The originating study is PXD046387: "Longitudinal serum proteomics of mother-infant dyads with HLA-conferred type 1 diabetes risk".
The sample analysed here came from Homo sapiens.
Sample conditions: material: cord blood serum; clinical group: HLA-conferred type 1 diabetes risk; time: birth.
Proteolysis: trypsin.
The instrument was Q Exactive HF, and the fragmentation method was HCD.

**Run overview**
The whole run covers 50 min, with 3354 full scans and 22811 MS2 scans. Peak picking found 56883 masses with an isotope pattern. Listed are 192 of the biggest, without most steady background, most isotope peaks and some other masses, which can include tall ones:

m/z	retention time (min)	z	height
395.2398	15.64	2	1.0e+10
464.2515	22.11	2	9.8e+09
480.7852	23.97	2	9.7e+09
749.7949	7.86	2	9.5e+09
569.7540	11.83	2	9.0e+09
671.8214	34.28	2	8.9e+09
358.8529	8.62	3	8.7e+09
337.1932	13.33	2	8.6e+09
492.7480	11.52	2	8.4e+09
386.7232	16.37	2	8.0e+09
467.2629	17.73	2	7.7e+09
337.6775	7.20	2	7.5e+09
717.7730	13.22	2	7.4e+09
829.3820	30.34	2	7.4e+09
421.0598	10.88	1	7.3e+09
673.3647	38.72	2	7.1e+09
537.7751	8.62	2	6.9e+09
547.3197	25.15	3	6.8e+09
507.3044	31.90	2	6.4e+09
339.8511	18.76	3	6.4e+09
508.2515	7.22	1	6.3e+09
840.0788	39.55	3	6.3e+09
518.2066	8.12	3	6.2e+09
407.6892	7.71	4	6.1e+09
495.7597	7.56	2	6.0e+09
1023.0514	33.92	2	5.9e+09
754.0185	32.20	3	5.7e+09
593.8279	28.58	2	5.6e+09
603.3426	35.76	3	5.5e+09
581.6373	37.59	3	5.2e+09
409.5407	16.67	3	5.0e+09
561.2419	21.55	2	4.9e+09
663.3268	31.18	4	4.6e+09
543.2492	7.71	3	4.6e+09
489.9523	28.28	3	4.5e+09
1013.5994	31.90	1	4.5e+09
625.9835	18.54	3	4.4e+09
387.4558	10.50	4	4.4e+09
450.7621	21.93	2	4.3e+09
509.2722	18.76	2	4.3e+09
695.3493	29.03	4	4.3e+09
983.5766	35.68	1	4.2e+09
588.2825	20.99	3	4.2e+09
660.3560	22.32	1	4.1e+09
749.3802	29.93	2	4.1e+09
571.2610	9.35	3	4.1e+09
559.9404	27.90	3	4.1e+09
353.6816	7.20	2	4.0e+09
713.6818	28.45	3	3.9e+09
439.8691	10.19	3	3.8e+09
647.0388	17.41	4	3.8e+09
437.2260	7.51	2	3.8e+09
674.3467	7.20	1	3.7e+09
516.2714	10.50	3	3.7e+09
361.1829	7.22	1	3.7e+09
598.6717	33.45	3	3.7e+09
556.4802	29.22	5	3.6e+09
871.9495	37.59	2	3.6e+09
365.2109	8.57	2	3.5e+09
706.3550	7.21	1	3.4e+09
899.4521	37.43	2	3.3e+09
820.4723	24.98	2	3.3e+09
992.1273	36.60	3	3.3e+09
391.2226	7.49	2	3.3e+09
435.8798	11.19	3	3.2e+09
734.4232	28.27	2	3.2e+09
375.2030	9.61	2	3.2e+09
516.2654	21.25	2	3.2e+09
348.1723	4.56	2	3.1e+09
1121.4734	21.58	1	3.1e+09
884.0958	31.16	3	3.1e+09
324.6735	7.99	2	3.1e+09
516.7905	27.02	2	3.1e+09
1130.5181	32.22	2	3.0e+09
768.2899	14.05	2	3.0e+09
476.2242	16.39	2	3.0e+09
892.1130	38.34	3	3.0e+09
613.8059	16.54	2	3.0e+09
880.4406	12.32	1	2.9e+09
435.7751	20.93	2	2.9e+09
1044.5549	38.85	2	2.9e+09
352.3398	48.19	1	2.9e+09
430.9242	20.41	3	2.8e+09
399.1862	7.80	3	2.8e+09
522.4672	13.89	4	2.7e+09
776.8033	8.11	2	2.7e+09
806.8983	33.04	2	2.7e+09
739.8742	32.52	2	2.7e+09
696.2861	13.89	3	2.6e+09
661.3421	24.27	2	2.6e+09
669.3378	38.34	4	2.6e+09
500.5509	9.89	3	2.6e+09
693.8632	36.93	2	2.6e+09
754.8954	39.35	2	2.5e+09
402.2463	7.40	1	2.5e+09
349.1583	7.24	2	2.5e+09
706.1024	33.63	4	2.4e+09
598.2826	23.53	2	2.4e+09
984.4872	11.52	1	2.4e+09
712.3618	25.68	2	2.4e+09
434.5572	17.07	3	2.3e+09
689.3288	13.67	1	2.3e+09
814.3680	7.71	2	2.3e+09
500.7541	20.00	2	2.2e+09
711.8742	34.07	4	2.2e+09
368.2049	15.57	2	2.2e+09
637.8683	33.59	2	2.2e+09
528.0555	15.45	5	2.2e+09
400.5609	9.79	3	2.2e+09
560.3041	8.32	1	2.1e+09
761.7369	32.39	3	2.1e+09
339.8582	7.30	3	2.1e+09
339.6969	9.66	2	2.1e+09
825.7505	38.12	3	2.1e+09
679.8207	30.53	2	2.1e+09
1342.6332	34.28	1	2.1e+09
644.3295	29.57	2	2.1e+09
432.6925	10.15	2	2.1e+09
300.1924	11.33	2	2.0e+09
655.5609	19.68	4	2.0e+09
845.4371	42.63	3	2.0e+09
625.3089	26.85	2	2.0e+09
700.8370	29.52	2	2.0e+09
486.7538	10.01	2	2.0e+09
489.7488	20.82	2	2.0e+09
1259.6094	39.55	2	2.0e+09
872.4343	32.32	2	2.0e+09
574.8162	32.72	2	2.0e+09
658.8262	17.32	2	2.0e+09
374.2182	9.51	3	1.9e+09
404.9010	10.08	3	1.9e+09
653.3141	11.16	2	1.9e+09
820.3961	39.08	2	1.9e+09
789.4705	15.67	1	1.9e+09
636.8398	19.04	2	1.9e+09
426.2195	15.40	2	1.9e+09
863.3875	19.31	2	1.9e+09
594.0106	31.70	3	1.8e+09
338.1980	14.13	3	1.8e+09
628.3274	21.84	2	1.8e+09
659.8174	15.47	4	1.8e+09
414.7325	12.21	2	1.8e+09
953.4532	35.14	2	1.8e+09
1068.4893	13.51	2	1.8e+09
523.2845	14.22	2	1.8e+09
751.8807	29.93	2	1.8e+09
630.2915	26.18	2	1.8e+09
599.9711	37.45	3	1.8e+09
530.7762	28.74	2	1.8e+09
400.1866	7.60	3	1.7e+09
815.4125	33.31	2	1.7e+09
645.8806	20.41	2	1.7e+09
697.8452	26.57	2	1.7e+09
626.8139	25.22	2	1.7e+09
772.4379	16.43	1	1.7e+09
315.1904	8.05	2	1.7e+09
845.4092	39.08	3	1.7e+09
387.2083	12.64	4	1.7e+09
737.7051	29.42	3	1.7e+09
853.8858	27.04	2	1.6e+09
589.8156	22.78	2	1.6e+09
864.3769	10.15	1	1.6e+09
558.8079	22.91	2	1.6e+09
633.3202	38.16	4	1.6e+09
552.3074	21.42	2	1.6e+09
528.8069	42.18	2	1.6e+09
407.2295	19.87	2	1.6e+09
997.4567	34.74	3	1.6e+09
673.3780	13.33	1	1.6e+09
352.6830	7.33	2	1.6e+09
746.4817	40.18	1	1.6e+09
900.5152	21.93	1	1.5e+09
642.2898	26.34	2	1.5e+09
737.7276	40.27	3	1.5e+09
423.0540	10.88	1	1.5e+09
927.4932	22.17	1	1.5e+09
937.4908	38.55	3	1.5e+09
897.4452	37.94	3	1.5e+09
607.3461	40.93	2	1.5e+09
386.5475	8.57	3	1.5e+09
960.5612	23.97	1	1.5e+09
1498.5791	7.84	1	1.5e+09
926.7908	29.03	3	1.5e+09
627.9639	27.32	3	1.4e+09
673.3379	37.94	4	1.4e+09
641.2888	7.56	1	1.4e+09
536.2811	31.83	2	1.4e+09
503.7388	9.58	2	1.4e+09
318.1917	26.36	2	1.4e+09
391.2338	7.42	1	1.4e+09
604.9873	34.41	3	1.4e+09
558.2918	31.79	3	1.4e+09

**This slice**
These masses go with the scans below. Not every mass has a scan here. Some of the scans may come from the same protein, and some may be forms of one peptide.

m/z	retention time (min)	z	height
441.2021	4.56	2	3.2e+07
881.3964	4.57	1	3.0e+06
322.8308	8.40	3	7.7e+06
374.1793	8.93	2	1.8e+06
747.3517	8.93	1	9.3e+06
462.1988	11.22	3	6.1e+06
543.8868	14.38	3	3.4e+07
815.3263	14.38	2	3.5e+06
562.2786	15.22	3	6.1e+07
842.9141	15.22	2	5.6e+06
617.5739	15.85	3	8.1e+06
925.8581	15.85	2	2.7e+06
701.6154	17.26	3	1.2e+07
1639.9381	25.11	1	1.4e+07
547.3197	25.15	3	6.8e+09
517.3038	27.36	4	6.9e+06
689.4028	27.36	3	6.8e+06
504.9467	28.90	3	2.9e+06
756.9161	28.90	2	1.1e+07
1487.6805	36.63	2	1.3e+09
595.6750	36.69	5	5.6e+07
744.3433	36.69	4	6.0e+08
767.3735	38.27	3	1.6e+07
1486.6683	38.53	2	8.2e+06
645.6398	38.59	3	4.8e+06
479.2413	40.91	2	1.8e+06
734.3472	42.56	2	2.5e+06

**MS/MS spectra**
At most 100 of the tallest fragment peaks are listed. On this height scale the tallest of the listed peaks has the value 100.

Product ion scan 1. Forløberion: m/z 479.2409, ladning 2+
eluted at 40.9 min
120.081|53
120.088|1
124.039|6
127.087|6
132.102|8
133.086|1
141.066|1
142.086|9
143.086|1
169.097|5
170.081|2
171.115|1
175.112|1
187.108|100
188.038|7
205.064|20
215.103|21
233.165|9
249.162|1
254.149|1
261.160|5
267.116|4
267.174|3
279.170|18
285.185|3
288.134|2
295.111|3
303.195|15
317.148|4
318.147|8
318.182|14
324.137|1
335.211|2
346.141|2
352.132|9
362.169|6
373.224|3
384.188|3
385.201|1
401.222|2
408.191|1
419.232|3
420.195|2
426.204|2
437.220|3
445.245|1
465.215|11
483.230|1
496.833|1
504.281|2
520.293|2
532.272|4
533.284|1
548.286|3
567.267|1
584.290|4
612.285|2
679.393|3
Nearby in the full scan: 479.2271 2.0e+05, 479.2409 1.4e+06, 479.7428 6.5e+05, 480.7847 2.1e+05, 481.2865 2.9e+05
Putative IDs:
1. DVFLGM[Oxidation]FL | 99%
Source protein: Albumin (ALB, P02768)
Marked peaks:
- imm. F, 120.08
- y1, 132.10
- a2, 187.11
- internal-GM[Oxidation], 205.06
- b2, 215.10
- y2-18, 261.16
- internal-M[Oxidation]F-28, 267.12
- y2, 279.17
- internal-M[Oxidation]F, 295.11
- internal-LGM[Oxidation], 318.15
- internal-FLG, 318.18
- internal-GM[Oxidation]F, 352.13
- b3, 362.17
- y3, 426.20
- y4-18, 465.22
- y4, 483.23
- a5, 504.28
- b5, 532.27

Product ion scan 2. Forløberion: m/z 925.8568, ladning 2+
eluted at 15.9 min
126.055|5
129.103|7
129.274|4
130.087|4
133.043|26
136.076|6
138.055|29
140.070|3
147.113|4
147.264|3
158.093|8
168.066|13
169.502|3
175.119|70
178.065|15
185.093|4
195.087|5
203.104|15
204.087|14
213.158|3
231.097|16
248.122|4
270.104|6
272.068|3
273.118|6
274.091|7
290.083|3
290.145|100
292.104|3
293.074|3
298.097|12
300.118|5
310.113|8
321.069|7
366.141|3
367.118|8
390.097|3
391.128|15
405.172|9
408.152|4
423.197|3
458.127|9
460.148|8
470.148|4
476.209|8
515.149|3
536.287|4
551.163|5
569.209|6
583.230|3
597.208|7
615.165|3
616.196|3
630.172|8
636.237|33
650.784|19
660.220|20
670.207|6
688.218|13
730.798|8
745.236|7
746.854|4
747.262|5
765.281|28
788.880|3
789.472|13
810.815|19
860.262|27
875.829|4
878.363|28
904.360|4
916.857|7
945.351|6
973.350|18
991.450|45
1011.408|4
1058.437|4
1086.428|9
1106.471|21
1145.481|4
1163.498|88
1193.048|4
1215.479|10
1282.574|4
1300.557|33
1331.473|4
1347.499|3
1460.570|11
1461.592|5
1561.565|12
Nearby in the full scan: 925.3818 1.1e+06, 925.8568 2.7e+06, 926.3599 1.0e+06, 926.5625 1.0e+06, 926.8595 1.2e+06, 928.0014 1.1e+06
Putative IDs:
1. TEC[Carbamidomethyl]C[Carbamidomethyl]HGDLLEC[Carbamidomethyl]ADDR | 99%
Source protein: Albumin (ALB, P02768)
Marked peaks:
- imm. C(cam), 133.04
- y1-17, 158.09
- y1, 175.12
- internal-HG, 195.09
- a2, 203.10
- b2, 231.10
- internal-C[Carbamidomethyl]H-28, 270.10
- y2-17, 273.12
- y2, 290.15
- internal-C[Carbamidomethyl]C[Carbamidomethyl]-28, 293.07
- internal-C[Carbamidomethyl]H, 298.10
- internal-HGD, 310.11
- internal-C[Carbamidomethyl]C[Carbamidomethyl], 321.07
- b3, 391.13
- y3, 405.17
- internal-HGDL, 423.20
- internal-C[Carbamidomethyl]C[Carbamidomethyl]H, 458.13
- y4, 476.21
- internal-C[Carbamidomethyl]C[Carbamidomethyl]HG, 515.15
- b4, 551.16
- y5, 636.24
- y11^2, 650.78
- a5, 660.22
- b5-18, 670.21
- b5, 688.22
- y12^2, 730.80
- b6, 745.24
- y6-18, 747.26
- y6, 765.28
- y13^2, 810.82
- b7, 860.26
- y7, 878.36
- precursor-18^2, 916.86
- a8, 945.35
- b8, 973.35
- y8, 991.45
- a9, 1058.44
- b9, 1086.43
- y9, 1106.47
- y10-18, 1145.48
- y10, 1163.50
- b10, 1215.48
- y11, 1300.56
- y12, 1460.57
- b13, 1561.57

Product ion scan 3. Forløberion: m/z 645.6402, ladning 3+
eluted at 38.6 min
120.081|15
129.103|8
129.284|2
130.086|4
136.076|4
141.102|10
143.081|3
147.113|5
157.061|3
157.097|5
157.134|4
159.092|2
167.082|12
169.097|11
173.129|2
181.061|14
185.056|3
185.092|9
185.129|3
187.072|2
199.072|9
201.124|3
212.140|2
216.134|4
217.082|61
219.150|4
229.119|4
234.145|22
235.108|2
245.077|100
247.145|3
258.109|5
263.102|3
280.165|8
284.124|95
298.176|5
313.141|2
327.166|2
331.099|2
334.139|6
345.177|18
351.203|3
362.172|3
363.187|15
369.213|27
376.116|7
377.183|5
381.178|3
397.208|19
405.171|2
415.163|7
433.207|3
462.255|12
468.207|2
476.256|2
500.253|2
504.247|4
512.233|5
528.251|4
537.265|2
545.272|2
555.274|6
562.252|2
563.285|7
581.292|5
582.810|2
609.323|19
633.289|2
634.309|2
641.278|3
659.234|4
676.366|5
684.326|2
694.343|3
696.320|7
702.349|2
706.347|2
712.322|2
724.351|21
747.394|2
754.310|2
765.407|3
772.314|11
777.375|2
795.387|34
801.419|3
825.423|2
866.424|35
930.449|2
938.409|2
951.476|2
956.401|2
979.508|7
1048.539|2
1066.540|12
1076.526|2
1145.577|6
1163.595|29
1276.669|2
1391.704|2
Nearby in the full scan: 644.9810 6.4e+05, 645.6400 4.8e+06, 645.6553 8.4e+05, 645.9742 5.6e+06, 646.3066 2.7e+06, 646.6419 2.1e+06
Putative IDs:
1. DEMPADLPSLAADFVESK | 99%
Source protein: Albumin (ALB, P02768)
Marked peaks:
- imm. F, 120.08
- y1-18, 129.10
- y1-17, 130.09
- internal-PA-28, 141.10
- internal-AA, 143.08
- y1, 147.11
- internal-PS-28, 157.10
- internal-LA-28, 157.13
- internal-PS-18, 167.08
- internal-PA, 169.10
- internal-SL-28, 173.13
- internal-PS, 185.09
- internal-LA, 185.13
- internal-AD, 187.07
- internal-SL, 201.12
- y2-18, 216.13
- a2, 217.08
- internal-FV-28, 219.15
- internal-DL, 229.12
- y2, 234.15
- internal-DF-28, 235.11
- b2, 245.08
- internal-FV, 247.15
- internal-AAD, 258.11
- internal-DF, 263.10
- internal-LPS-18, 280.17
- internal-PAD, 284.12
- internal-LPS, 298.18
- internal-ADF, 334.14
- y3-18, 345.18
- internal-DFV, 362.17
- y3, 363.19
- internal-PSLA, 369.21
- b3, 376.12
- internal-PADL, 397.21
- internal-MPAD, 415.16
- internal-ADFV, 433.21
- y4, 462.26
- internal-PSLAAD, 555.27
- internal-PADLPS, 581.29
- y5, 609.32
- b6, 659.23
- y6-18, 706.35
- y6, 724.35
- b7-18, 754.31
- b7, 772.31
- y7-18, 777.38
- y7, 795.39
- y8, 866.42
- b9, 956.40
- y9, 979.51
- y10, 1066.54
- y11-18, 1145.58
- y11, 1163.60
- y12, 1276.67
- y13, 1391.70

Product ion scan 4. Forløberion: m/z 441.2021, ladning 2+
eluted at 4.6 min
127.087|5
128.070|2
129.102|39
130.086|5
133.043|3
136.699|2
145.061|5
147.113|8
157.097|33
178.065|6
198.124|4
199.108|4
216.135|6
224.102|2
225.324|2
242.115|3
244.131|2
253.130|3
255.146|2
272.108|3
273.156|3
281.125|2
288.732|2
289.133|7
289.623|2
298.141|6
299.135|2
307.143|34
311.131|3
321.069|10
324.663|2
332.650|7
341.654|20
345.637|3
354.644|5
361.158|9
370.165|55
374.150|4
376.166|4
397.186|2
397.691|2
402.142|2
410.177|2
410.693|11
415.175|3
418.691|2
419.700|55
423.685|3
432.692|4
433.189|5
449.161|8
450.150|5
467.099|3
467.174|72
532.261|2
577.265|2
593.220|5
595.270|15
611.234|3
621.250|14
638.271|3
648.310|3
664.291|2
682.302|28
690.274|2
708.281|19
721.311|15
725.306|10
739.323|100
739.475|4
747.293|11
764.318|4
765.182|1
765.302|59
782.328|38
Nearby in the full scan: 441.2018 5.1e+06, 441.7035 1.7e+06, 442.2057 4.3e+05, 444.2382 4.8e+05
Putative IDs:
1. [Carbamyl]-VGSKC[Carbamidomethyl]C[Carbamidomethyl]K | 90%
Source protein: Albumin (ALB, P02768)
Marked peaks:
- y1-18, 129.10
- y1-17, 130.09
- imm. C(cam), 133.04
- internal-GS, 145.06
- y1, 147.11
- internal-SK-18, 198.12
- internal-SK, 216.14
- internal-GSK-18, 255.15
- internal-GSK, 273.16
- y2-18, 289.13
- y4-17^2, 289.62
- y4^2, 298.14
- y2, 307.14
- internal-C[Carbamidomethyl]C[Carbamidomethyl], 321.07
- y5-18^2, 332.65
- y5^2, 341.65
- y6-18^2, 361.16
- y6^2, 370.17
- internal-SKC[Carbamidomethyl], 376.17
- precursor-17^2, 432.69
- internal-GSKC[Carbamidomethyl], 433.19
- y3-18, 449.16
- y3-17, 450.15
- y3, 467.17
- y4, 595.27
- y5-18, 664.29
- y5, 682.30
- y6-18, 721.31
- y6, 739.32

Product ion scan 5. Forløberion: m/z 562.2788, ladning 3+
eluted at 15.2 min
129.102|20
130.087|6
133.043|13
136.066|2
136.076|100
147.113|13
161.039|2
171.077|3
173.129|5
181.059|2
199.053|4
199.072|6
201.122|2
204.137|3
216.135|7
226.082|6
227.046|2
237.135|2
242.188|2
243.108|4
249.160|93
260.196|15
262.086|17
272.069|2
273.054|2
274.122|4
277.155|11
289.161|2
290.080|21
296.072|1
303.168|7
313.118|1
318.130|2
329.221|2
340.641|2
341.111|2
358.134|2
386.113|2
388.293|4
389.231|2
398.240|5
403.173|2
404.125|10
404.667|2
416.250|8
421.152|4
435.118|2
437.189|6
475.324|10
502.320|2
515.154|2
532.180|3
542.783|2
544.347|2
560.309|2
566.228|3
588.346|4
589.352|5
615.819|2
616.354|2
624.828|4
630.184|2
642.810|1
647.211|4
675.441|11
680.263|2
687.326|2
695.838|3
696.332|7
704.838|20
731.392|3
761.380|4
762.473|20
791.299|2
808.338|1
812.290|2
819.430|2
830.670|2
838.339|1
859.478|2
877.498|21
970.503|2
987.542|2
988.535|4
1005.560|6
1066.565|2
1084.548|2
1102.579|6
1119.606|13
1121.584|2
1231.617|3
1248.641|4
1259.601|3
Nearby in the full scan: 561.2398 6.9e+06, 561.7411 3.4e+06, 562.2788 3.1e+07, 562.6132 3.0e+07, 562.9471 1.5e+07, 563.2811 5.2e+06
Putative IDs:
1. YIC[Carbamidomethyl]ENQDSISSKLK | 99%
Source protein: Albumin (ALB, P02768)
Marked peaks:
- y1-18, 129.10
- y1-17, 130.09
- imm. C(cam), 133.04
- imm. Y, 136.08
- y1, 147.11
- internal-SI-28, 173.13
- internal-SI, 201.12
- internal-SK, 216.14
- y2-18, 242.19
- internal-NQ, 243.11
- a2, 249.16
- y2, 260.20
- internal-C[Carbamidomethyl]E-28, 262.09
- internal-C[Carbamidomethyl]E-18, 272.07
- internal-IC[Carbamidomethyl], 274.12
- b2, 277.16
- internal-C[Carbamidomethyl]E, 290.08
- internal-SSK, 303.17
- y6-18^2, 329.22
- internal-NQD, 358.13
- internal-C[Carbamidomethyl]EN-18, 386.11
- y3, 388.29
- internal-C[Carbamidomethyl]EN, 404.13
- internal-ISSK, 416.25
- b3, 437.19
- y4, 475.32
- internal-C[Carbamidomethyl]ENQ, 532.18
- y5-18, 544.35
- y10^2, 560.31
- b4, 566.23
- y11-18^2, 615.82
- y11^2, 624.83
- y6, 675.44
- b5, 680.26
- y12-18^2, 695.84
- y12-17^2, 696.33
- y12^2, 704.84
- y13^2, 761.38
- y7, 762.47
- b6-17, 791.30
- b6, 808.34
- y8-18, 859.48
- y8, 877.50
- y9-18, 987.54
- y9-17, 988.54
- y9, 1005.56
- y10-17, 1102.58
- y10, 1119.61
- y11-17, 1231.62
- y11, 1248.64

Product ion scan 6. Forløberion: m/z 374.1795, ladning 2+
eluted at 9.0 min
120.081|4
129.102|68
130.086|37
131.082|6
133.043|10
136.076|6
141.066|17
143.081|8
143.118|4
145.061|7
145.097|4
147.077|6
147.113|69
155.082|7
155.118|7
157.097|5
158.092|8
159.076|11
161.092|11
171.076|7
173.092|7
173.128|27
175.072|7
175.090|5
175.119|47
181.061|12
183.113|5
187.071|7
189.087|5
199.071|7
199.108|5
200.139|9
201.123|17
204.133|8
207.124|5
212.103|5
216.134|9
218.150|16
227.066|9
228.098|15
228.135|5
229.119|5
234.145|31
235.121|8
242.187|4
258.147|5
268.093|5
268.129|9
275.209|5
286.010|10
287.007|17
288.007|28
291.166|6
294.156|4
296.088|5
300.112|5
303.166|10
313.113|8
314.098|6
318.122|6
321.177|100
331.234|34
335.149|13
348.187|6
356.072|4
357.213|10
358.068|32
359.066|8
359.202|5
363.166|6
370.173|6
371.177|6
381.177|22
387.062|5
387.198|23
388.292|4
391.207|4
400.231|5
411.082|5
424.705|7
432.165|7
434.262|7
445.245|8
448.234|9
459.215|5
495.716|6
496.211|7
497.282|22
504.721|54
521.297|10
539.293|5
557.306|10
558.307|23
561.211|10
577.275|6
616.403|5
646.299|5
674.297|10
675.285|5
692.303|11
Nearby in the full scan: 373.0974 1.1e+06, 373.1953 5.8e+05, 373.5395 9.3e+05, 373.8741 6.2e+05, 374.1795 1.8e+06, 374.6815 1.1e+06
Putative IDs:
1. [Gln->pyro-Glu]-QDSISSK | 95%
Source protein: Albumin (ALB, P02768) (or a close relative)
Marked peaks:
- y1-18, 129.10
- y1-17, 130.09
- y1, 147.11
- a2, 199.07
- y2-18, 216.13
- b2, 227.07
- y2, 234.15
- b3-18, 296.09
- y3-18, 303.17
- b3, 314.10
- y3, 321.18
- y4, 434.26
- y5, 521.30
Likely also present: LC[Carbamidomethyl]RDELC[Carbamidomethyl]R/3 at m/z 374.51, with y1 175.12, y2 335.15, y3 448.23, y4 577.28, b5 674.30, y5 692.30

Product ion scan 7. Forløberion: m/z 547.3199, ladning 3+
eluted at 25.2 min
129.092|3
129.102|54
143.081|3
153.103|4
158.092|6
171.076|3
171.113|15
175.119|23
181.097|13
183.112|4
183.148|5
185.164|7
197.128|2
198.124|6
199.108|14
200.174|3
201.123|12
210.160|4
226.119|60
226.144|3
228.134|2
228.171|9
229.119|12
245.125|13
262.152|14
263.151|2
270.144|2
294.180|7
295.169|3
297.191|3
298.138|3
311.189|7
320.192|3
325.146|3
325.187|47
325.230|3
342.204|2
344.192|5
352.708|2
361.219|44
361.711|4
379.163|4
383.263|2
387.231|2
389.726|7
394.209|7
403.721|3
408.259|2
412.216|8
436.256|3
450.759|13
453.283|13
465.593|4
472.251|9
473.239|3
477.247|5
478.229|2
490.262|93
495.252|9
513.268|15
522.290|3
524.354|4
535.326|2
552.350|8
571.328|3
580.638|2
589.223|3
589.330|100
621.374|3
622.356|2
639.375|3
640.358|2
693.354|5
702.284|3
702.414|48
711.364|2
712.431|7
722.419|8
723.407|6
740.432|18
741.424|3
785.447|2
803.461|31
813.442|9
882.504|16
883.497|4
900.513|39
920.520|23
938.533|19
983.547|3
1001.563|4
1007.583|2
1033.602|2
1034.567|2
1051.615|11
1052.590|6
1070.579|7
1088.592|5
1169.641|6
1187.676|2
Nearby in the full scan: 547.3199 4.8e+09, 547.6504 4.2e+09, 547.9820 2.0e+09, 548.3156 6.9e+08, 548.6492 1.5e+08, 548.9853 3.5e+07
Putative IDs:
1. KVPQVSTPTLVEVSR | 99%
Source protein: Albumin (ALB, P02768)
Marked peaks:
- y1-17, 158.09
- internal-TP-28, 171.11
- y1, 175.12
- internal-TP-18, 181.10
- internal-VP, 197.13
- internal-PQ-28, 198.12
- internal-TP, 199.11
- a2, 200.17
- internal-VE-28, 201.12
- b2-18, 210.16
- internal-PQ, 226.12
- internal-QV, 228.13
- b2, 228.17
- internal-VE, 229.12
- y2-17, 245.13
- y2, 262.15
- y5^2, 295.17
- b6-18^2, 311.19
- b6^2, 320.19
- internal-VPQ, 325.19
- internal-LVE, 342.20
- y3-17, 344.19
- y3, 361.22
- b7-18^2, 361.71
- internal-PQVS, 412.22
- b4-17, 436.26
- y8^2, 450.76
- b4, 453.28
- y4-18, 472.25
- y4-17, 473.24
- y4, 490.26
- internal-PQVST, 513.27
- a5, 524.35
- b5-17, 535.33
- b5, 552.35
- y5, 589.33
- b6-18, 621.37
- b6-17, 622.36
- internal-PTLVEV, 639.38
- y6, 702.41
- a7, 712.43
- b7-18, 722.42
- b7-17, 723.41
- b7, 740.43
- y7-18, 785.45
- y7, 803.46
- y8-18, 882.50
- y8-17, 883.50
- y8, 900.51
- b9-18, 920.52
- b9, 938.53
- y9-18, 983.55
- y9, 1001.56
- b10-18, 1033.60
- b10, 1051.62
- y10-18, 1070.58
- y10, 1088.59
- y11-18, 1169.64

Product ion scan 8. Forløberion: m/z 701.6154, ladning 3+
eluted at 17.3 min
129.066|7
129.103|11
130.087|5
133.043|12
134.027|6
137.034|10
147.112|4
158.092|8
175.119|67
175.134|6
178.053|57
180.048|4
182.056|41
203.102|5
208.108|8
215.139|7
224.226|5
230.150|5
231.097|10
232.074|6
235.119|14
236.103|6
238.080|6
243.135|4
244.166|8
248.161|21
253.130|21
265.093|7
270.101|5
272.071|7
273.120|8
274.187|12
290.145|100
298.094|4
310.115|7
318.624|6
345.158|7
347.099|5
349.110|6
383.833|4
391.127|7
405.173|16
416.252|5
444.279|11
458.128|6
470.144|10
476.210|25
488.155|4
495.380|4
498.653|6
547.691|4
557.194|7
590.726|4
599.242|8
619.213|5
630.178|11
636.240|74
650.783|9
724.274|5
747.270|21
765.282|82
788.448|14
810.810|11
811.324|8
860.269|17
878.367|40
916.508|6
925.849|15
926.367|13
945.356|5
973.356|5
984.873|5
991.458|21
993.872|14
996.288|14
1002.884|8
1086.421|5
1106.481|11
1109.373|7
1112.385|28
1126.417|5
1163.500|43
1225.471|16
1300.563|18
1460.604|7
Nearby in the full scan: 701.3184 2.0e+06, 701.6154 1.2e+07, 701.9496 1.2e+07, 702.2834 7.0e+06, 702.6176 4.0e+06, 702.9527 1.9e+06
Compared with scan 2, the neutral mass is about 252.13 Da heavier. Shared peaks include that scan's y6, y7, y8, y9, y10, y11, y11^2 and y13^2. Moved by the same mass: scan 2's b7 to 1112.39 (b9 here), b8 to 1225.47 (b10 here).
Putative IDs:
1. VH[Oxidation]TEC[Carbamidomethyl]C[Carbamidomethyl]HGDLLEC[Carbamidomethyl]ADDR | 75%
Source protein: Albumin (ALB, P02768), if the peptide is right
Marked peaks:
- imm. C(cam), 133.04
- y1-17, 158.09
- y1, 175.12
- internal-TE-28, 203.10
- internal-LE-28, 215.14
- internal-TE, 231.10
- internal-C[Carbamidomethyl]A, 232.07
- b2-18, 235.12
- internal-LE, 243.14
- b2, 253.13
- internal-C[Carbamidomethyl]H-28, 270.10
- y2-17, 273.12
- y2, 290.15
- internal-C[Carbamidomethyl]H, 298.09
- internal-HGD, 310.12
- y5^2, 318.62
- internal-C[Carbamidomethyl]AD, 347.10
- internal-TEC[Carbamidomethyl], 391.13
- y3, 405.17
- internal-C[Carbamidomethyl]C[Carbamidomethyl]H, 458.13
- internal-C[Carbamidomethyl]HGD, 470.14
- y4, 476.21
- b9-18^2, 547.69
- y5-17, 619.21
- y5, 636.24
- y11^2, 650.78
- y6-18, 747.27
- y6, 765.28
- y13^2, 810.81
- y7, 878.37
- y15^2, 925.85
- y8, 991.46
- y16-17^2, 993.87
- y9, 1106.48
- b9, 1112.39
- y10, 1163.50
- b10, 1225.47
- y11, 1300.56

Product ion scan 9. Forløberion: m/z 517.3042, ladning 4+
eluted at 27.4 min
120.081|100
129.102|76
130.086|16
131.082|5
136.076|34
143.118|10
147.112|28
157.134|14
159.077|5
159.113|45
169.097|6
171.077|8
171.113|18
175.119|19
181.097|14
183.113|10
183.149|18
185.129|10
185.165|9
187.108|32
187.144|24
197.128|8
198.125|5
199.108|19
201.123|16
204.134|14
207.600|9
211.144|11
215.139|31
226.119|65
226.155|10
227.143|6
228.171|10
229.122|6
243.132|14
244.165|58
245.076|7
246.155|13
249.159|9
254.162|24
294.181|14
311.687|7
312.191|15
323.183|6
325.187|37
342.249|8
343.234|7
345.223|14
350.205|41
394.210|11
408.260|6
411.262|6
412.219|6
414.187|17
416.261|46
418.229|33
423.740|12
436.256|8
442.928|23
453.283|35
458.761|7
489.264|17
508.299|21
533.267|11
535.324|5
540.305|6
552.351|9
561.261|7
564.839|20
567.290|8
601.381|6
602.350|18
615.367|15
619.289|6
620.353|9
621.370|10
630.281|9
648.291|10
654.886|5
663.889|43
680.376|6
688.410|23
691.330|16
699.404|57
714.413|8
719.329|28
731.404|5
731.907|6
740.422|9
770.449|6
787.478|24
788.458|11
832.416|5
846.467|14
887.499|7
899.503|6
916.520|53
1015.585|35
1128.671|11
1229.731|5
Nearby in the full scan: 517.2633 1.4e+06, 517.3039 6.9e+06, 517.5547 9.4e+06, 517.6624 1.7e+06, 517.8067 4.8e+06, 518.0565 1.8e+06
Compared with scan 7, the neutral mass is about 426.25 Da heavier. Shared peaks include scan 7's b2, b4, b5 and b7. Shifted by that mass: scan 7's y1 to 601.38 (y5 here), y2 to 688.41 (y6 here), y3 to 787.48 (y7 here), y4 to 916.52 (y8 here), y5 to 1015.59 (y9 here).
Putative IDs:
1. KVPQVSTPTLVEVSR[Methyl]NLGK | 85%
Source protein: Albumin (ALB, P02768)
Marked peaks:
- y1-18, 129.10
- y1-17, 130.09
- y1, 147.11
- y3^2, 159.11
- y2-17, 187.11
- y2, 204.13
- b2-17, 211.14
- b4^2, 227.14
- b2, 228.17
- internal-PTL-18, 294.18
- internal-PTL, 312.19
- internal-VPQ, 325.19
- internal-PTLV, 411.26
- internal-PQVS, 412.22
- b4-17, 436.26
- y12^3, 442.93
- b4, 453.28
- y8^2, 458.76
- y9^2, 508.30
- b5-17, 535.32
- internal-PTLVE, 540.31
- b5, 552.35
- y10^2, 564.84
- y5, 601.38
- y11^2, 615.37
- b6-18, 621.37
- y12-18^2, 654.89
- y12^2, 663.89
- y6, 688.41
- y13^2, 714.41
- b7, 740.42
- y7-17, 770.45
- y7, 787.48
- y8-17, 899.50
- y8, 916.52
- y9, 1015.59
- y10, 1128.67
- y11, 1229.73

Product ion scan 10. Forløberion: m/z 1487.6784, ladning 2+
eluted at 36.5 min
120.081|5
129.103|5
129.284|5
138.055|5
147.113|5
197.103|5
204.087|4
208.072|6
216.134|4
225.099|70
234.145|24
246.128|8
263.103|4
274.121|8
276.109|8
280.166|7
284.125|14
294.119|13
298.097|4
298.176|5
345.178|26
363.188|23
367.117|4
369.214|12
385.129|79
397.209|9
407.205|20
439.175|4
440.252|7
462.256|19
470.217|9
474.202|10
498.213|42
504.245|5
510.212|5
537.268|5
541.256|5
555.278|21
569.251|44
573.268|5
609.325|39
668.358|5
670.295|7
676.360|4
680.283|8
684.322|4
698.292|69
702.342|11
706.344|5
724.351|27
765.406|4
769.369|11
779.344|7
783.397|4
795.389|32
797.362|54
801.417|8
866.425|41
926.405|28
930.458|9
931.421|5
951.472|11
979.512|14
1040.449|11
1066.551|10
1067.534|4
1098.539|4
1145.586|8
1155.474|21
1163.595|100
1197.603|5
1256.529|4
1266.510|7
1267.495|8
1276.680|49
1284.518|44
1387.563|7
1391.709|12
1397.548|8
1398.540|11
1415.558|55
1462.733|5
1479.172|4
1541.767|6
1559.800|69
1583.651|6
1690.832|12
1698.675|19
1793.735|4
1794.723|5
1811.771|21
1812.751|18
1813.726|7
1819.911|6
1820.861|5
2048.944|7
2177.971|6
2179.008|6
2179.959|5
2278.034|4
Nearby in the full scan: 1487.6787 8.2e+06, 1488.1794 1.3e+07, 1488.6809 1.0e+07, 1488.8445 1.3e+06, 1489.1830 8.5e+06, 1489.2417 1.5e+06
Compared with scan 3, this peptide measures about 1039.44 Da heavier. Recurring here: scan 3's y6, y7, y8, y9, y10, y11, y12 and y13. Shifted by that mass: that scan's b2 to 1284.52 (b11 here), b3 to 1415.56 (b12 here), b6 to 1698.68 (b15 here), b7 to 1811.77 (b16 here).
Putative IDs:
1. SHC[Carbamidomethyl]IAEVENDEMPADLPSLAADFVESK | 99%
Source protein: Albumin (ALB, P02768)
Marked peaks:
- imm. F, 120.08
- y1-18, 129.10
- y1, 147.11
- a2, 197.10
- y2-18, 216.13
- b2, 225.10
- y2, 234.15
- internal-C[Carbamidomethyl]I-28, 246.13
- internal-DF, 263.10
- internal-C[Carbamidomethyl]I, 274.12
- internal-LPS-18, 280.17
- internal-PAD, 284.13
- internal-HC[Carbamidomethyl], 298.10
- internal-LPS, 298.18
- y3-18, 345.18
- y3, 363.19
- b3-18, 367.12
- internal-PSLA, 369.21
- b3, 385.13
- internal-PADL, 397.21
- internal-PSLAA, 440.25
- y4, 462.26
- a4, 470.22
- internal-C[Carbamidomethyl]IAE, 474.20
- b4, 498.21
- a5, 541.26
- internal-PSLAAD, 555.28
- b5, 569.25
- y5, 609.33
- a6, 670.30
- b6-18, 680.28
- b6, 698.29
- y6-18, 706.34
- y6, 724.35
- a7, 769.37
- b7-18, 779.34
- y7, 795.39
- b7, 797.36
- y8, 866.43
- b8, 926.41
- y9, 979.51
- b9, 1040.45
- y10, 1066.55
- y11-18, 1145.59
- b10, 1155.47
- y11, 1163.60
- a11, 1256.53
- b11-18, 1266.51
- b11-17, 1267.50
- y12, 1276.68
- b11, 1284.52
- a12, 1387.56
- y13, 1391.71
- b12-18, 1397.55
- b12-17, 1398.54
- b12, 1415.56
- y14, 1462.73
- precursor-17^2, 1479.17
- y15, 1559.80
- b14, 1583.65
- y16, 1690.83
- b15, 1698.68
- b16-18, 1793.74
- b16-17, 1794.72
- b16, 1811.77
- y19, 2048.94
- b20, 2179.96

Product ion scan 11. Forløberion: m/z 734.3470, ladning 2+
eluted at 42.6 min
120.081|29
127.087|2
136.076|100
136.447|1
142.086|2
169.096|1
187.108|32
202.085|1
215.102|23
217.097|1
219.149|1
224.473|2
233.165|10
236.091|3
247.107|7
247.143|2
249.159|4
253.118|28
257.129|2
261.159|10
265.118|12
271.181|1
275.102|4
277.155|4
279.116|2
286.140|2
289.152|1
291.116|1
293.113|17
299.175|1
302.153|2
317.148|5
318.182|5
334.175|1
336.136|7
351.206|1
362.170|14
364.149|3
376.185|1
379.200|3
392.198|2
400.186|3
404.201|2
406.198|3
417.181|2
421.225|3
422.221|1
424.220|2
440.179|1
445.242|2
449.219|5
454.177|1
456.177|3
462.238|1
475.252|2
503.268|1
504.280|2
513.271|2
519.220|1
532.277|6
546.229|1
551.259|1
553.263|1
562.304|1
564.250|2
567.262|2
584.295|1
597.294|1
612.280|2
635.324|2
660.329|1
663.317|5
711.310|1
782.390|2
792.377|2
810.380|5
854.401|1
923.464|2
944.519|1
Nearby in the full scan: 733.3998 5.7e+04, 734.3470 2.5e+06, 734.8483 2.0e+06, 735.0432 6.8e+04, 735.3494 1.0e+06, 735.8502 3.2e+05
Against scan 1, this peptide measures about 510.21 Da heavier. Shared peaks include scan 1's b2, b3 and b5.
Putative IDs:
1. DVFLGMFLYEYA | 99%
Source protein: Albumin (ALB, P02768)
Marked peaks:
- imm. F, 120.08
- imm. Y, 136.08
- a2, 187.11
- b2, 215.10
- internal-VF-28, 219.15
- internal-FL-28, 233.17
- internal-VF, 247.14
- internal-LY-28, 249.16
- y2, 253.12
- internal-FL, 261.16
- internal-YE-28, 265.12
- internal-YE-18, 275.10
- internal-LY, 277.16
- internal-MF, 279.12
- internal-YE, 293.11
- internal-LGM, 302.15
- internal-FLG, 318.18
- a3, 334.18
- internal-GMF, 336.14
- b3, 362.17
- y3-18, 364.15
- internal-MFL, 392.20
- internal-LYE, 406.20
- internal-FLY, 424.22
- internal-FLGM, 449.22
- internal-YEY, 456.18
- b4, 475.25
- a5, 504.28
- b5, 532.28
- internal-FLYE, 553.26
- a6, 635.32
- b6, 663.32
- a7, 782.39
- b7-18, 792.38
- b7, 810.38
- b8, 923.46

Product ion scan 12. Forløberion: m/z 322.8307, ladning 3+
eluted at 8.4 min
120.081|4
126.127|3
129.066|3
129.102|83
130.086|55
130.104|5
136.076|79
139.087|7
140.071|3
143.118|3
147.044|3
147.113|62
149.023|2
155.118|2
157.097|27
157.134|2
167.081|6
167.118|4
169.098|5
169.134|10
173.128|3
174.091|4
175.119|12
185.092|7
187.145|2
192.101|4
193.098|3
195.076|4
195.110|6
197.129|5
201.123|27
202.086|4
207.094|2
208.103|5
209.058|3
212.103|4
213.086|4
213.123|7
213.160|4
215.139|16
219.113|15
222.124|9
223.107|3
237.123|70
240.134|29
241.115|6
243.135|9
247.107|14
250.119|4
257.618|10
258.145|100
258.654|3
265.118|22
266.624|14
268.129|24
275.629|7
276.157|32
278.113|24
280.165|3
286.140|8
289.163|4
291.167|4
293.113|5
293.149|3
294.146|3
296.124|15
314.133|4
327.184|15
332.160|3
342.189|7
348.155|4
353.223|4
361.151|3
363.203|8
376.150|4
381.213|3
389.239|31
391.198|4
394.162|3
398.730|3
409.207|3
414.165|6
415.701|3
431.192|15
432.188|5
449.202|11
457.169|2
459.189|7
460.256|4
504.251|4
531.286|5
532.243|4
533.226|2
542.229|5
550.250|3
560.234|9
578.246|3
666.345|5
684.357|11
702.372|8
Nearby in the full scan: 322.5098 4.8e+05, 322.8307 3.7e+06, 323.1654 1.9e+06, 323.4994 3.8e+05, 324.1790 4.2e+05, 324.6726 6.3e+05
Putative IDs:
1. TYET[Dehydrated]TLEK | 70%
2. TYETT[Dehydrated]LEK | 10%
3. TYE[Dehydrated]TTLEK | 5%
Source protein: Albumin (ALB, P02768)
Marked peaks for the first candidate:
- y1-18, 129.10
- y1-17, 130.09
- imm. Y, 136.08
- y1, 147.11
- internal-T[Dehydrated]T-28, 157.10
- internal-T[Dehydrated]T-18, 167.08
- internal-T[Dehydrated]T, 185.09
- internal-TL-28, 187.15
- internal-ET[Dehydrated]-18, 195.08
- internal-TL-18, 197.13
- internal-ET[Dehydrated], 213.09
- internal-TL, 215.14
- a2, 237.12
- internal-LE, 243.14
- b2-18, 247.11
- y2-18, 258.15
- b2, 265.12
- y2, 276.16
- internal-YE, 293.11
- internal-ET[Dehydrated]T-18, 296.12
- internal-ET[Dehydrated]T, 314.13
- b3-18, 376.15
- y3, 389.24
- b3, 394.16
- b4-18, 459.19
- a5, 550.25
- b5-18, 560.23
- b5, 578.25
- y6-18, 684.36
- y6, 702.37

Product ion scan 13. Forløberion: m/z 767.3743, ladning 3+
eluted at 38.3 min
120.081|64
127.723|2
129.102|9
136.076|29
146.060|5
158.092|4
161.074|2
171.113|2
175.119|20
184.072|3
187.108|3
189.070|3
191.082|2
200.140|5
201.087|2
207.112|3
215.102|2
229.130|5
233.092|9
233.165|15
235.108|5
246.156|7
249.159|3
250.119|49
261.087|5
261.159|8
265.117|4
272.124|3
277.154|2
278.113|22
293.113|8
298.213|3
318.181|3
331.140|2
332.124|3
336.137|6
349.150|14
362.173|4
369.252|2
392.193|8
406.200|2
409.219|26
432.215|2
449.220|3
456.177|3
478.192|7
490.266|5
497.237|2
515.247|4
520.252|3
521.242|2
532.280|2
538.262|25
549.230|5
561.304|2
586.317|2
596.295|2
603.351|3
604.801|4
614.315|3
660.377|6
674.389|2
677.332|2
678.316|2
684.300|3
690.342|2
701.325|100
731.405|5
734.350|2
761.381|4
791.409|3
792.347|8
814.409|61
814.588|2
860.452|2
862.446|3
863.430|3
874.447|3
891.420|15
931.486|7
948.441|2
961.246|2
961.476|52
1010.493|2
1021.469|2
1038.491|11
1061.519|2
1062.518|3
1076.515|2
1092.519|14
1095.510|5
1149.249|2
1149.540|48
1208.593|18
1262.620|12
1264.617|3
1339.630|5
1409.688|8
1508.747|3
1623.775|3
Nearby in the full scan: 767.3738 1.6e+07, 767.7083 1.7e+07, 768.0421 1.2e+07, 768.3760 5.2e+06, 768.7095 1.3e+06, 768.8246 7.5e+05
Putative IDs:
1. NYAEAKDVFLGMFLYEYAR | 99%
Source protein: Albumin (ALB, P02768)
Marked peaks:
- imm. F, 120.08
- imm. Y, 136.08
- y1-17, 158.09
- internal-GM-28, 161.07
- internal-LG, 171.11
- y1, 175.12
- internal-DV-28, 187.11
- internal-GM, 189.07
- internal-AK, 200.14
- internal-AE, 201.09
- internal-YA-28, 207.11
- internal-DV, 215.10
- y2-17, 229.13
- internal-FL-28, 233.17
- internal-YA, 235.11
- y2, 246.16
- internal-LY-28, 249.16
- a2, 250.12
- b2-17, 261.09
- internal-FL, 261.16
- internal-YE-28, 265.12
- internal-AEA, 272.12
- internal-LY, 277.15
- b2, 278.11
- internal-YE, 293.11
- internal-FLG, 318.18
- b3-18, 331.14
- b3-17, 332.12
- internal-GMF, 336.14
- b3, 349.15
- internal-DVF, 362.17
- y3-17, 392.19
- internal-LYE, 406.20
- y3, 409.22
- internal-FLGM, 449.22
- internal-YEY, 456.18
- b4, 478.19
- internal-KDVF, 490.27
- y4-18, 520.25
- y4, 538.26
- b5, 549.23
- b11^2, 604.80
- y5-17, 684.30
- y5, 701.33
- b7, 792.35
- y6, 814.41
- a8, 863.43
- b8, 891.42
- y7, 961.48
- a9, 1010.49
- b9-17, 1021.47
- b9, 1038.49
- y8, 1092.52
- y9, 1149.54
- b11, 1208.59
- y10, 1262.62
- b12, 1339.63
- y11, 1409.69
- y12, 1508.75
- y13, 1623.78

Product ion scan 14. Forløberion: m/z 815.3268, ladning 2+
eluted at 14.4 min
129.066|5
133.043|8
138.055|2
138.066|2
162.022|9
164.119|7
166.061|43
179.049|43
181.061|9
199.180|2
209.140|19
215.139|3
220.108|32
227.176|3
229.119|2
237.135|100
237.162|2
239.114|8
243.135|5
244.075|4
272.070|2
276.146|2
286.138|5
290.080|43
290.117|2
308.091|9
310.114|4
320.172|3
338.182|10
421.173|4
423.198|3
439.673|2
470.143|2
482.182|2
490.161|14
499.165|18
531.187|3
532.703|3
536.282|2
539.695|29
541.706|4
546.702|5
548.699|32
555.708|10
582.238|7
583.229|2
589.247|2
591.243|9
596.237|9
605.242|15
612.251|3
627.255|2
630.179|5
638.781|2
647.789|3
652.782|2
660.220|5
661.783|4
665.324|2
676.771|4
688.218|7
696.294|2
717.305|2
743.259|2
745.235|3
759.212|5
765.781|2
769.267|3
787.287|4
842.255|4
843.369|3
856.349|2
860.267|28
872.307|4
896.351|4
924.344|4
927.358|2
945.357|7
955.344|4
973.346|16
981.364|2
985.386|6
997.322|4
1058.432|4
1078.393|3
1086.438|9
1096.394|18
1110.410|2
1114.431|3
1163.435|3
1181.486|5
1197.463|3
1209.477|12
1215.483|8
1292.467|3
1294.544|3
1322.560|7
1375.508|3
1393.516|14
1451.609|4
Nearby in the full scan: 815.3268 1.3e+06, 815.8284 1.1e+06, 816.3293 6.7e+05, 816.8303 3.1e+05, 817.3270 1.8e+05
Putative IDs:
1. VHTEC[Carbamidomethyl]C[Carbamidomethyl]HGDLLEC[Carbamidomethyl] | 99%
Source protein: Albumin (ALB, P02768)
Marked peaks:
- imm. C(cam), 133.04
- y1, 179.05
- internal-LL-28, 199.18
- a2, 209.14
- internal-LE-28, 215.14
- internal-LL, 227.18
- internal-DL, 229.12
- b2, 237.14
- internal-HT, 239.11
- internal-LE, 243.14
- internal-GDL, 286.14
- y2-18, 290.08
- y2, 308.09
- internal-HGD, 310.11
- b3-18, 320.17
- b3, 338.18
- y3, 421.17
- internal-HGDL, 423.20
- internal-C[Carbamidomethyl]HGD, 470.14
- b8-18^2, 482.18
- b9-18^2, 539.70
- b9^2, 548.70
- b10-18^2, 596.24
- b10^2, 605.24
- b5, 627.26
- b11-18^2, 652.78
- b11^2, 661.78
- b12-18^2, 717.31
- b6, 787.29
- y7, 843.37
- a7, 896.35
- b7, 924.34
- b8, 981.36
- y8-18, 985.39
- b9, 1096.39
- y9, 1163.44
- a10, 1181.49
- b10, 1209.48
- y10, 1292.47
- b11, 1322.56
- y11-18, 1375.51
- y11, 1393.52
- b12, 1451.61

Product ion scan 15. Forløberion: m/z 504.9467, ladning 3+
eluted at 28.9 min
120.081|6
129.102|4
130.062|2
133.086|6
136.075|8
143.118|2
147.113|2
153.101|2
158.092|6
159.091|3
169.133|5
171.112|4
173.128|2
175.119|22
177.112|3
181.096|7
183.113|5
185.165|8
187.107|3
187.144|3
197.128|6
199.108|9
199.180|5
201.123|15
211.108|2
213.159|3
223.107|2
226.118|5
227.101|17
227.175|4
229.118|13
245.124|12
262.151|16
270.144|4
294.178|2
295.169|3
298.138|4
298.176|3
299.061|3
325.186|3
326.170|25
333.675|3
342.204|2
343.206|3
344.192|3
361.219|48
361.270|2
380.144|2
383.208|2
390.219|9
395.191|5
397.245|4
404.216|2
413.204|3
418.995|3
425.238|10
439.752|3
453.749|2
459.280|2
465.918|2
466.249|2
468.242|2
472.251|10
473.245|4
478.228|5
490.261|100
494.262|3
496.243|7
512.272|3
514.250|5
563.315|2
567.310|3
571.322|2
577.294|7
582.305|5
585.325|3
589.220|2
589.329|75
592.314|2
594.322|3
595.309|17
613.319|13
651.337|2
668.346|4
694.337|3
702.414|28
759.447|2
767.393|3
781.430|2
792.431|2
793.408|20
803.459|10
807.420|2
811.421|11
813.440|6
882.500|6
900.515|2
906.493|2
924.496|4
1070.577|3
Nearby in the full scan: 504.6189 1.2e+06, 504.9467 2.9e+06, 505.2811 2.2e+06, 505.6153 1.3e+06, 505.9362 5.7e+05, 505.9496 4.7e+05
Against scan 7, this peptide measures about 127.12 Da lighter. The peaks in common include scan 7's y2, y3, y4, y5, y5^2, y6, y7 and y8. Shifted by that mass: scan 7's b4 to 326.17 (b3 here), b5 to 425.24 (b4 here), b7 to 613.32 (b6 here), b9 to 811.42 (b8 here), b10 to 924.50 (b9 here).
Putative IDs:
1. VPQ[Deamidated]VSTPTLVEVSR | 98%
Source protein: Albumin (ALB, P02768)
Marked peaks:
- y1-17, 158.09
- a2, 169.13
- internal-TP-28, 171.11
- y1, 175.12
- internal-TP-18, 181.10
- internal-LV-28, 185.17
- internal-VS, 187.11
- b2, 197.13
- internal-TP, 199.11
- internal-Q[Deamidated]V-28, 201.12
- internal-LV, 213.16
- internal-PQ[Deamidated], 227.10
- internal-Q[Deamidated]V, 229.12
- y2-17, 245.12
- y2, 262.15
- y5^2, 295.17
- a3, 298.18
- b3, 326.17
- internal-LVE, 342.20
- y3-18, 343.21
- y3-17, 344.19
- y3, 361.22
- a4, 397.25
- internal-PQ[Deamidated]VS, 413.20
- b4, 425.24
- y4-18, 472.25
- y4, 490.26
- b5-18, 494.26
- b5, 512.27
- internal-PQ[Deamidated]VST, 514.25
- y5-18, 571.32
- y11-18^2, 585.33
- y5, 589.33
- b6-18, 595.31
- b6, 613.32
- y6, 702.41
- b8-18, 793.41
- y7, 803.46
- b8, 811.42
- y8-18, 882.50
- y8, 900.52
- b9-18, 906.49
- b9, 924.50
- y10-18, 1070.58

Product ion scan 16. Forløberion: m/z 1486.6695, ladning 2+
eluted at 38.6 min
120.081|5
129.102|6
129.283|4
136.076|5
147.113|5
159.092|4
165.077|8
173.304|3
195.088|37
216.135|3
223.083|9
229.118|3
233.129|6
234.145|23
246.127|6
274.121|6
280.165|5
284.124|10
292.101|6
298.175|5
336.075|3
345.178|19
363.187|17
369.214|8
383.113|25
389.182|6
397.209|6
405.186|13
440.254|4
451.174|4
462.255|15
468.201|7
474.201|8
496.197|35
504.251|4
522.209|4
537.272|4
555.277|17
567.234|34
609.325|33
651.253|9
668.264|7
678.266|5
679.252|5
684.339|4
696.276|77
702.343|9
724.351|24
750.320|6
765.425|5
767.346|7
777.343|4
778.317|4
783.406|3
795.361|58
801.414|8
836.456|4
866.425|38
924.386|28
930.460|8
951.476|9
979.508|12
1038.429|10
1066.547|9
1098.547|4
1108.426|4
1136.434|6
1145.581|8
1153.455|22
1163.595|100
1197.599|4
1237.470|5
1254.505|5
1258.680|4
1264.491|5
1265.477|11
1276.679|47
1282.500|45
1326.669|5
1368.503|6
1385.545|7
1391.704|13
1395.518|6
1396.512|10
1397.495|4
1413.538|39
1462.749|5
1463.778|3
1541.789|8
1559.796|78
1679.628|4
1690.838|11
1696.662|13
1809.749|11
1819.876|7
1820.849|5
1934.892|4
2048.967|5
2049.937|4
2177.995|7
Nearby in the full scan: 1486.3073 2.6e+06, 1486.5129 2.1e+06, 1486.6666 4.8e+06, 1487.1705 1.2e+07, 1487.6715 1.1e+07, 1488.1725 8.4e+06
Compared with scan 10, the neutral mass is about 2.02 Da lighter. The peaks in common include scan 10's y9, y10, y11, y12, y13, y14, y15 and y16. Shifted by that mass: scan 10's b2 to 223.08, b3 to 383.11, b4 to 496.20, b5 to 567.23, b6 to 696.28.
Putative IDs:
1. S[Dehydrated]H[Oxidation]C[Carbamidomethyl]IAEVENDEMPADLPSLAADFVESK | 90%
Source protein: Albumin (ALB, P02768)
Marked peaks:
- imm. F, 120.08
- y1-18, 129.10
- y1, 147.11
- a2, 195.09
- y2-18, 216.14
- b2, 223.08
- internal-EV, 229.12
- y2, 234.15
- internal-C[Carbamidomethyl]I-28, 246.13
- internal-C[Carbamidomethyl]I, 274.12
- internal-LPS-18, 280.17
- internal-PAD, 284.12
- internal-LPS, 298.18
- y3-18, 345.18
- y3, 363.19
- internal-PSLA, 369.21
- b3, 383.11
- internal-PADL, 397.21
- y4, 462.26
- a4, 468.20
- internal-C[Carbamidomethyl]IAE, 474.20
- b4, 496.20
- internal-PSLAAD, 555.28
- b5, 567.23
- y5, 609.33
- b6-18, 678.27
- b6, 696.28
- y6, 724.35
- b7-18, 777.34
- y8, 866.43
- b8, 924.39
- y9, 979.51
- b9, 1038.43
- y10, 1066.55
- b10-17, 1136.43
- y11-18, 1145.58
- b10, 1153.46
- y11, 1163.60
- a11, 1254.51
- b11-18, 1264.49
- b11-17, 1265.48
- y12, 1276.68
- b11, 1282.50
- a12, 1385.55
- y13, 1391.70
- b12-18, 1395.52
- b12-17, 1396.51
- b12, 1413.54
- y14, 1462.75
- y15-18, 1541.79
- y15, 1559.80
- b15-17, 1679.63
- y16, 1690.84
- b15, 1696.66
- b16, 1809.75
- y17, 1819.88
- y18, 1934.89
- y20, 2178.00

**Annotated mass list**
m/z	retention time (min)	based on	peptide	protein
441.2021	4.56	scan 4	[Carbamyl]-VGSKC[Carbamidomethyl]C[Carbamidomethyl]K	ALB
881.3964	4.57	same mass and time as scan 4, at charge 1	[Carbamyl]-VGSKC[Carbamidomethyl]C[Carbamidomethyl]K	ALB
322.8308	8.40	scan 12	TYET[Dehydrated]TLEK (site uncertain)	ALB
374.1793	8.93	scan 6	[Gln->pyro-Glu]-QDSISSK	ALB (or a close relative)
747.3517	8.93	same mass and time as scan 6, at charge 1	[Gln->pyro-Glu]-QDSISSK	ALB (or a close relative)
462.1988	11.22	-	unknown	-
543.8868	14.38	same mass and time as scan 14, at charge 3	VHTEC[Carbamidomethyl]C[Carbamidomethyl]HGDLLEC[Carbamidomethyl]	ALB
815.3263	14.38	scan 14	VHTEC[Carbamidomethyl]C[Carbamidomethyl]HGDLLEC[Carbamidomethyl]	ALB
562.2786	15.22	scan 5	YIC[Carbamidomethyl]ENQDSISSKLK	ALB
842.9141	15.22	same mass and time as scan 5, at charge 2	YIC[Carbamidomethyl]ENQDSISSKLK	ALB
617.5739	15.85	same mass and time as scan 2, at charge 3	TEC[Carbamidomethyl]C[Carbamidomethyl]HGDLLEC[Carbamidomethyl]ADDR	ALB
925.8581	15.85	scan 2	TEC[Carbamidomethyl]C[Carbamidomethyl]HGDLLEC[Carbamidomethyl]ADDR	ALB
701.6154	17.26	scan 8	VH[Oxidation]TEC[Carbamidomethyl]C[Carbamidomethyl]HGDLLEC[Carbamidomethyl]ADDR (uncertain)	ALB, if the peptide is right
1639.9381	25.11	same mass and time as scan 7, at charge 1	KVPQVSTPTLVEVSR	ALB
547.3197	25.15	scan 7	KVPQVSTPTLVEVSR	ALB
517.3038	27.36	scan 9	KVPQVSTPTLVEVSR[Methyl]NLGK	ALB
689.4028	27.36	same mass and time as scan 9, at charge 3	KVPQVSTPTLVEVSR[Methyl]NLGK	ALB
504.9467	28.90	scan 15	VPQ[Deamidated]VSTPTLVEVSR	ALB
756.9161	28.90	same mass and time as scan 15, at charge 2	VPQ[Deamidated]VSTPTLVEVSR	ALB
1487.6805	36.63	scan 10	SHC[Carbamidomethyl]IAEVENDEMPADLPSLAADFVESK	ALB
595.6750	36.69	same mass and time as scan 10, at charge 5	SHC[Carbamidomethyl]IAEVENDEMPADLPSLAADFVESK	ALB
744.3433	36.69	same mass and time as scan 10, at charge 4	SHC[Carbamidomethyl]IAEVENDEMPADLPSLAADFVESK	ALB
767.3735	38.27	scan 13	NYAEAKDVFLGMFLYEYAR	ALB
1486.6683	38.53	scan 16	S[Dehydrated]H[Oxidation]C[Carbamidomethyl]IAEVENDEMPADLPSLAADFVESK	ALB
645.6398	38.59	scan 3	DEMPADLPSLAADFVESK	ALB
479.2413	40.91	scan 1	DVFLGM[Oxidation]FL	ALB
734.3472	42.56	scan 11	DVFLGMFLYEYA	ALB

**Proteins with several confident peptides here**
- Scans 1, 2, 3, 4, 5, 6, 7, 9, 10, 11, 12, 13, 14, 15 and 16: 14 peptides of Albumin (ALB, P02768). These scans cover residues 265-281, 287-300, 311-337, 342-360, 376-383 and 438-463 of its 609 residues. 1 of the peptides could also come from a close relative. Scan 8 may belong here too.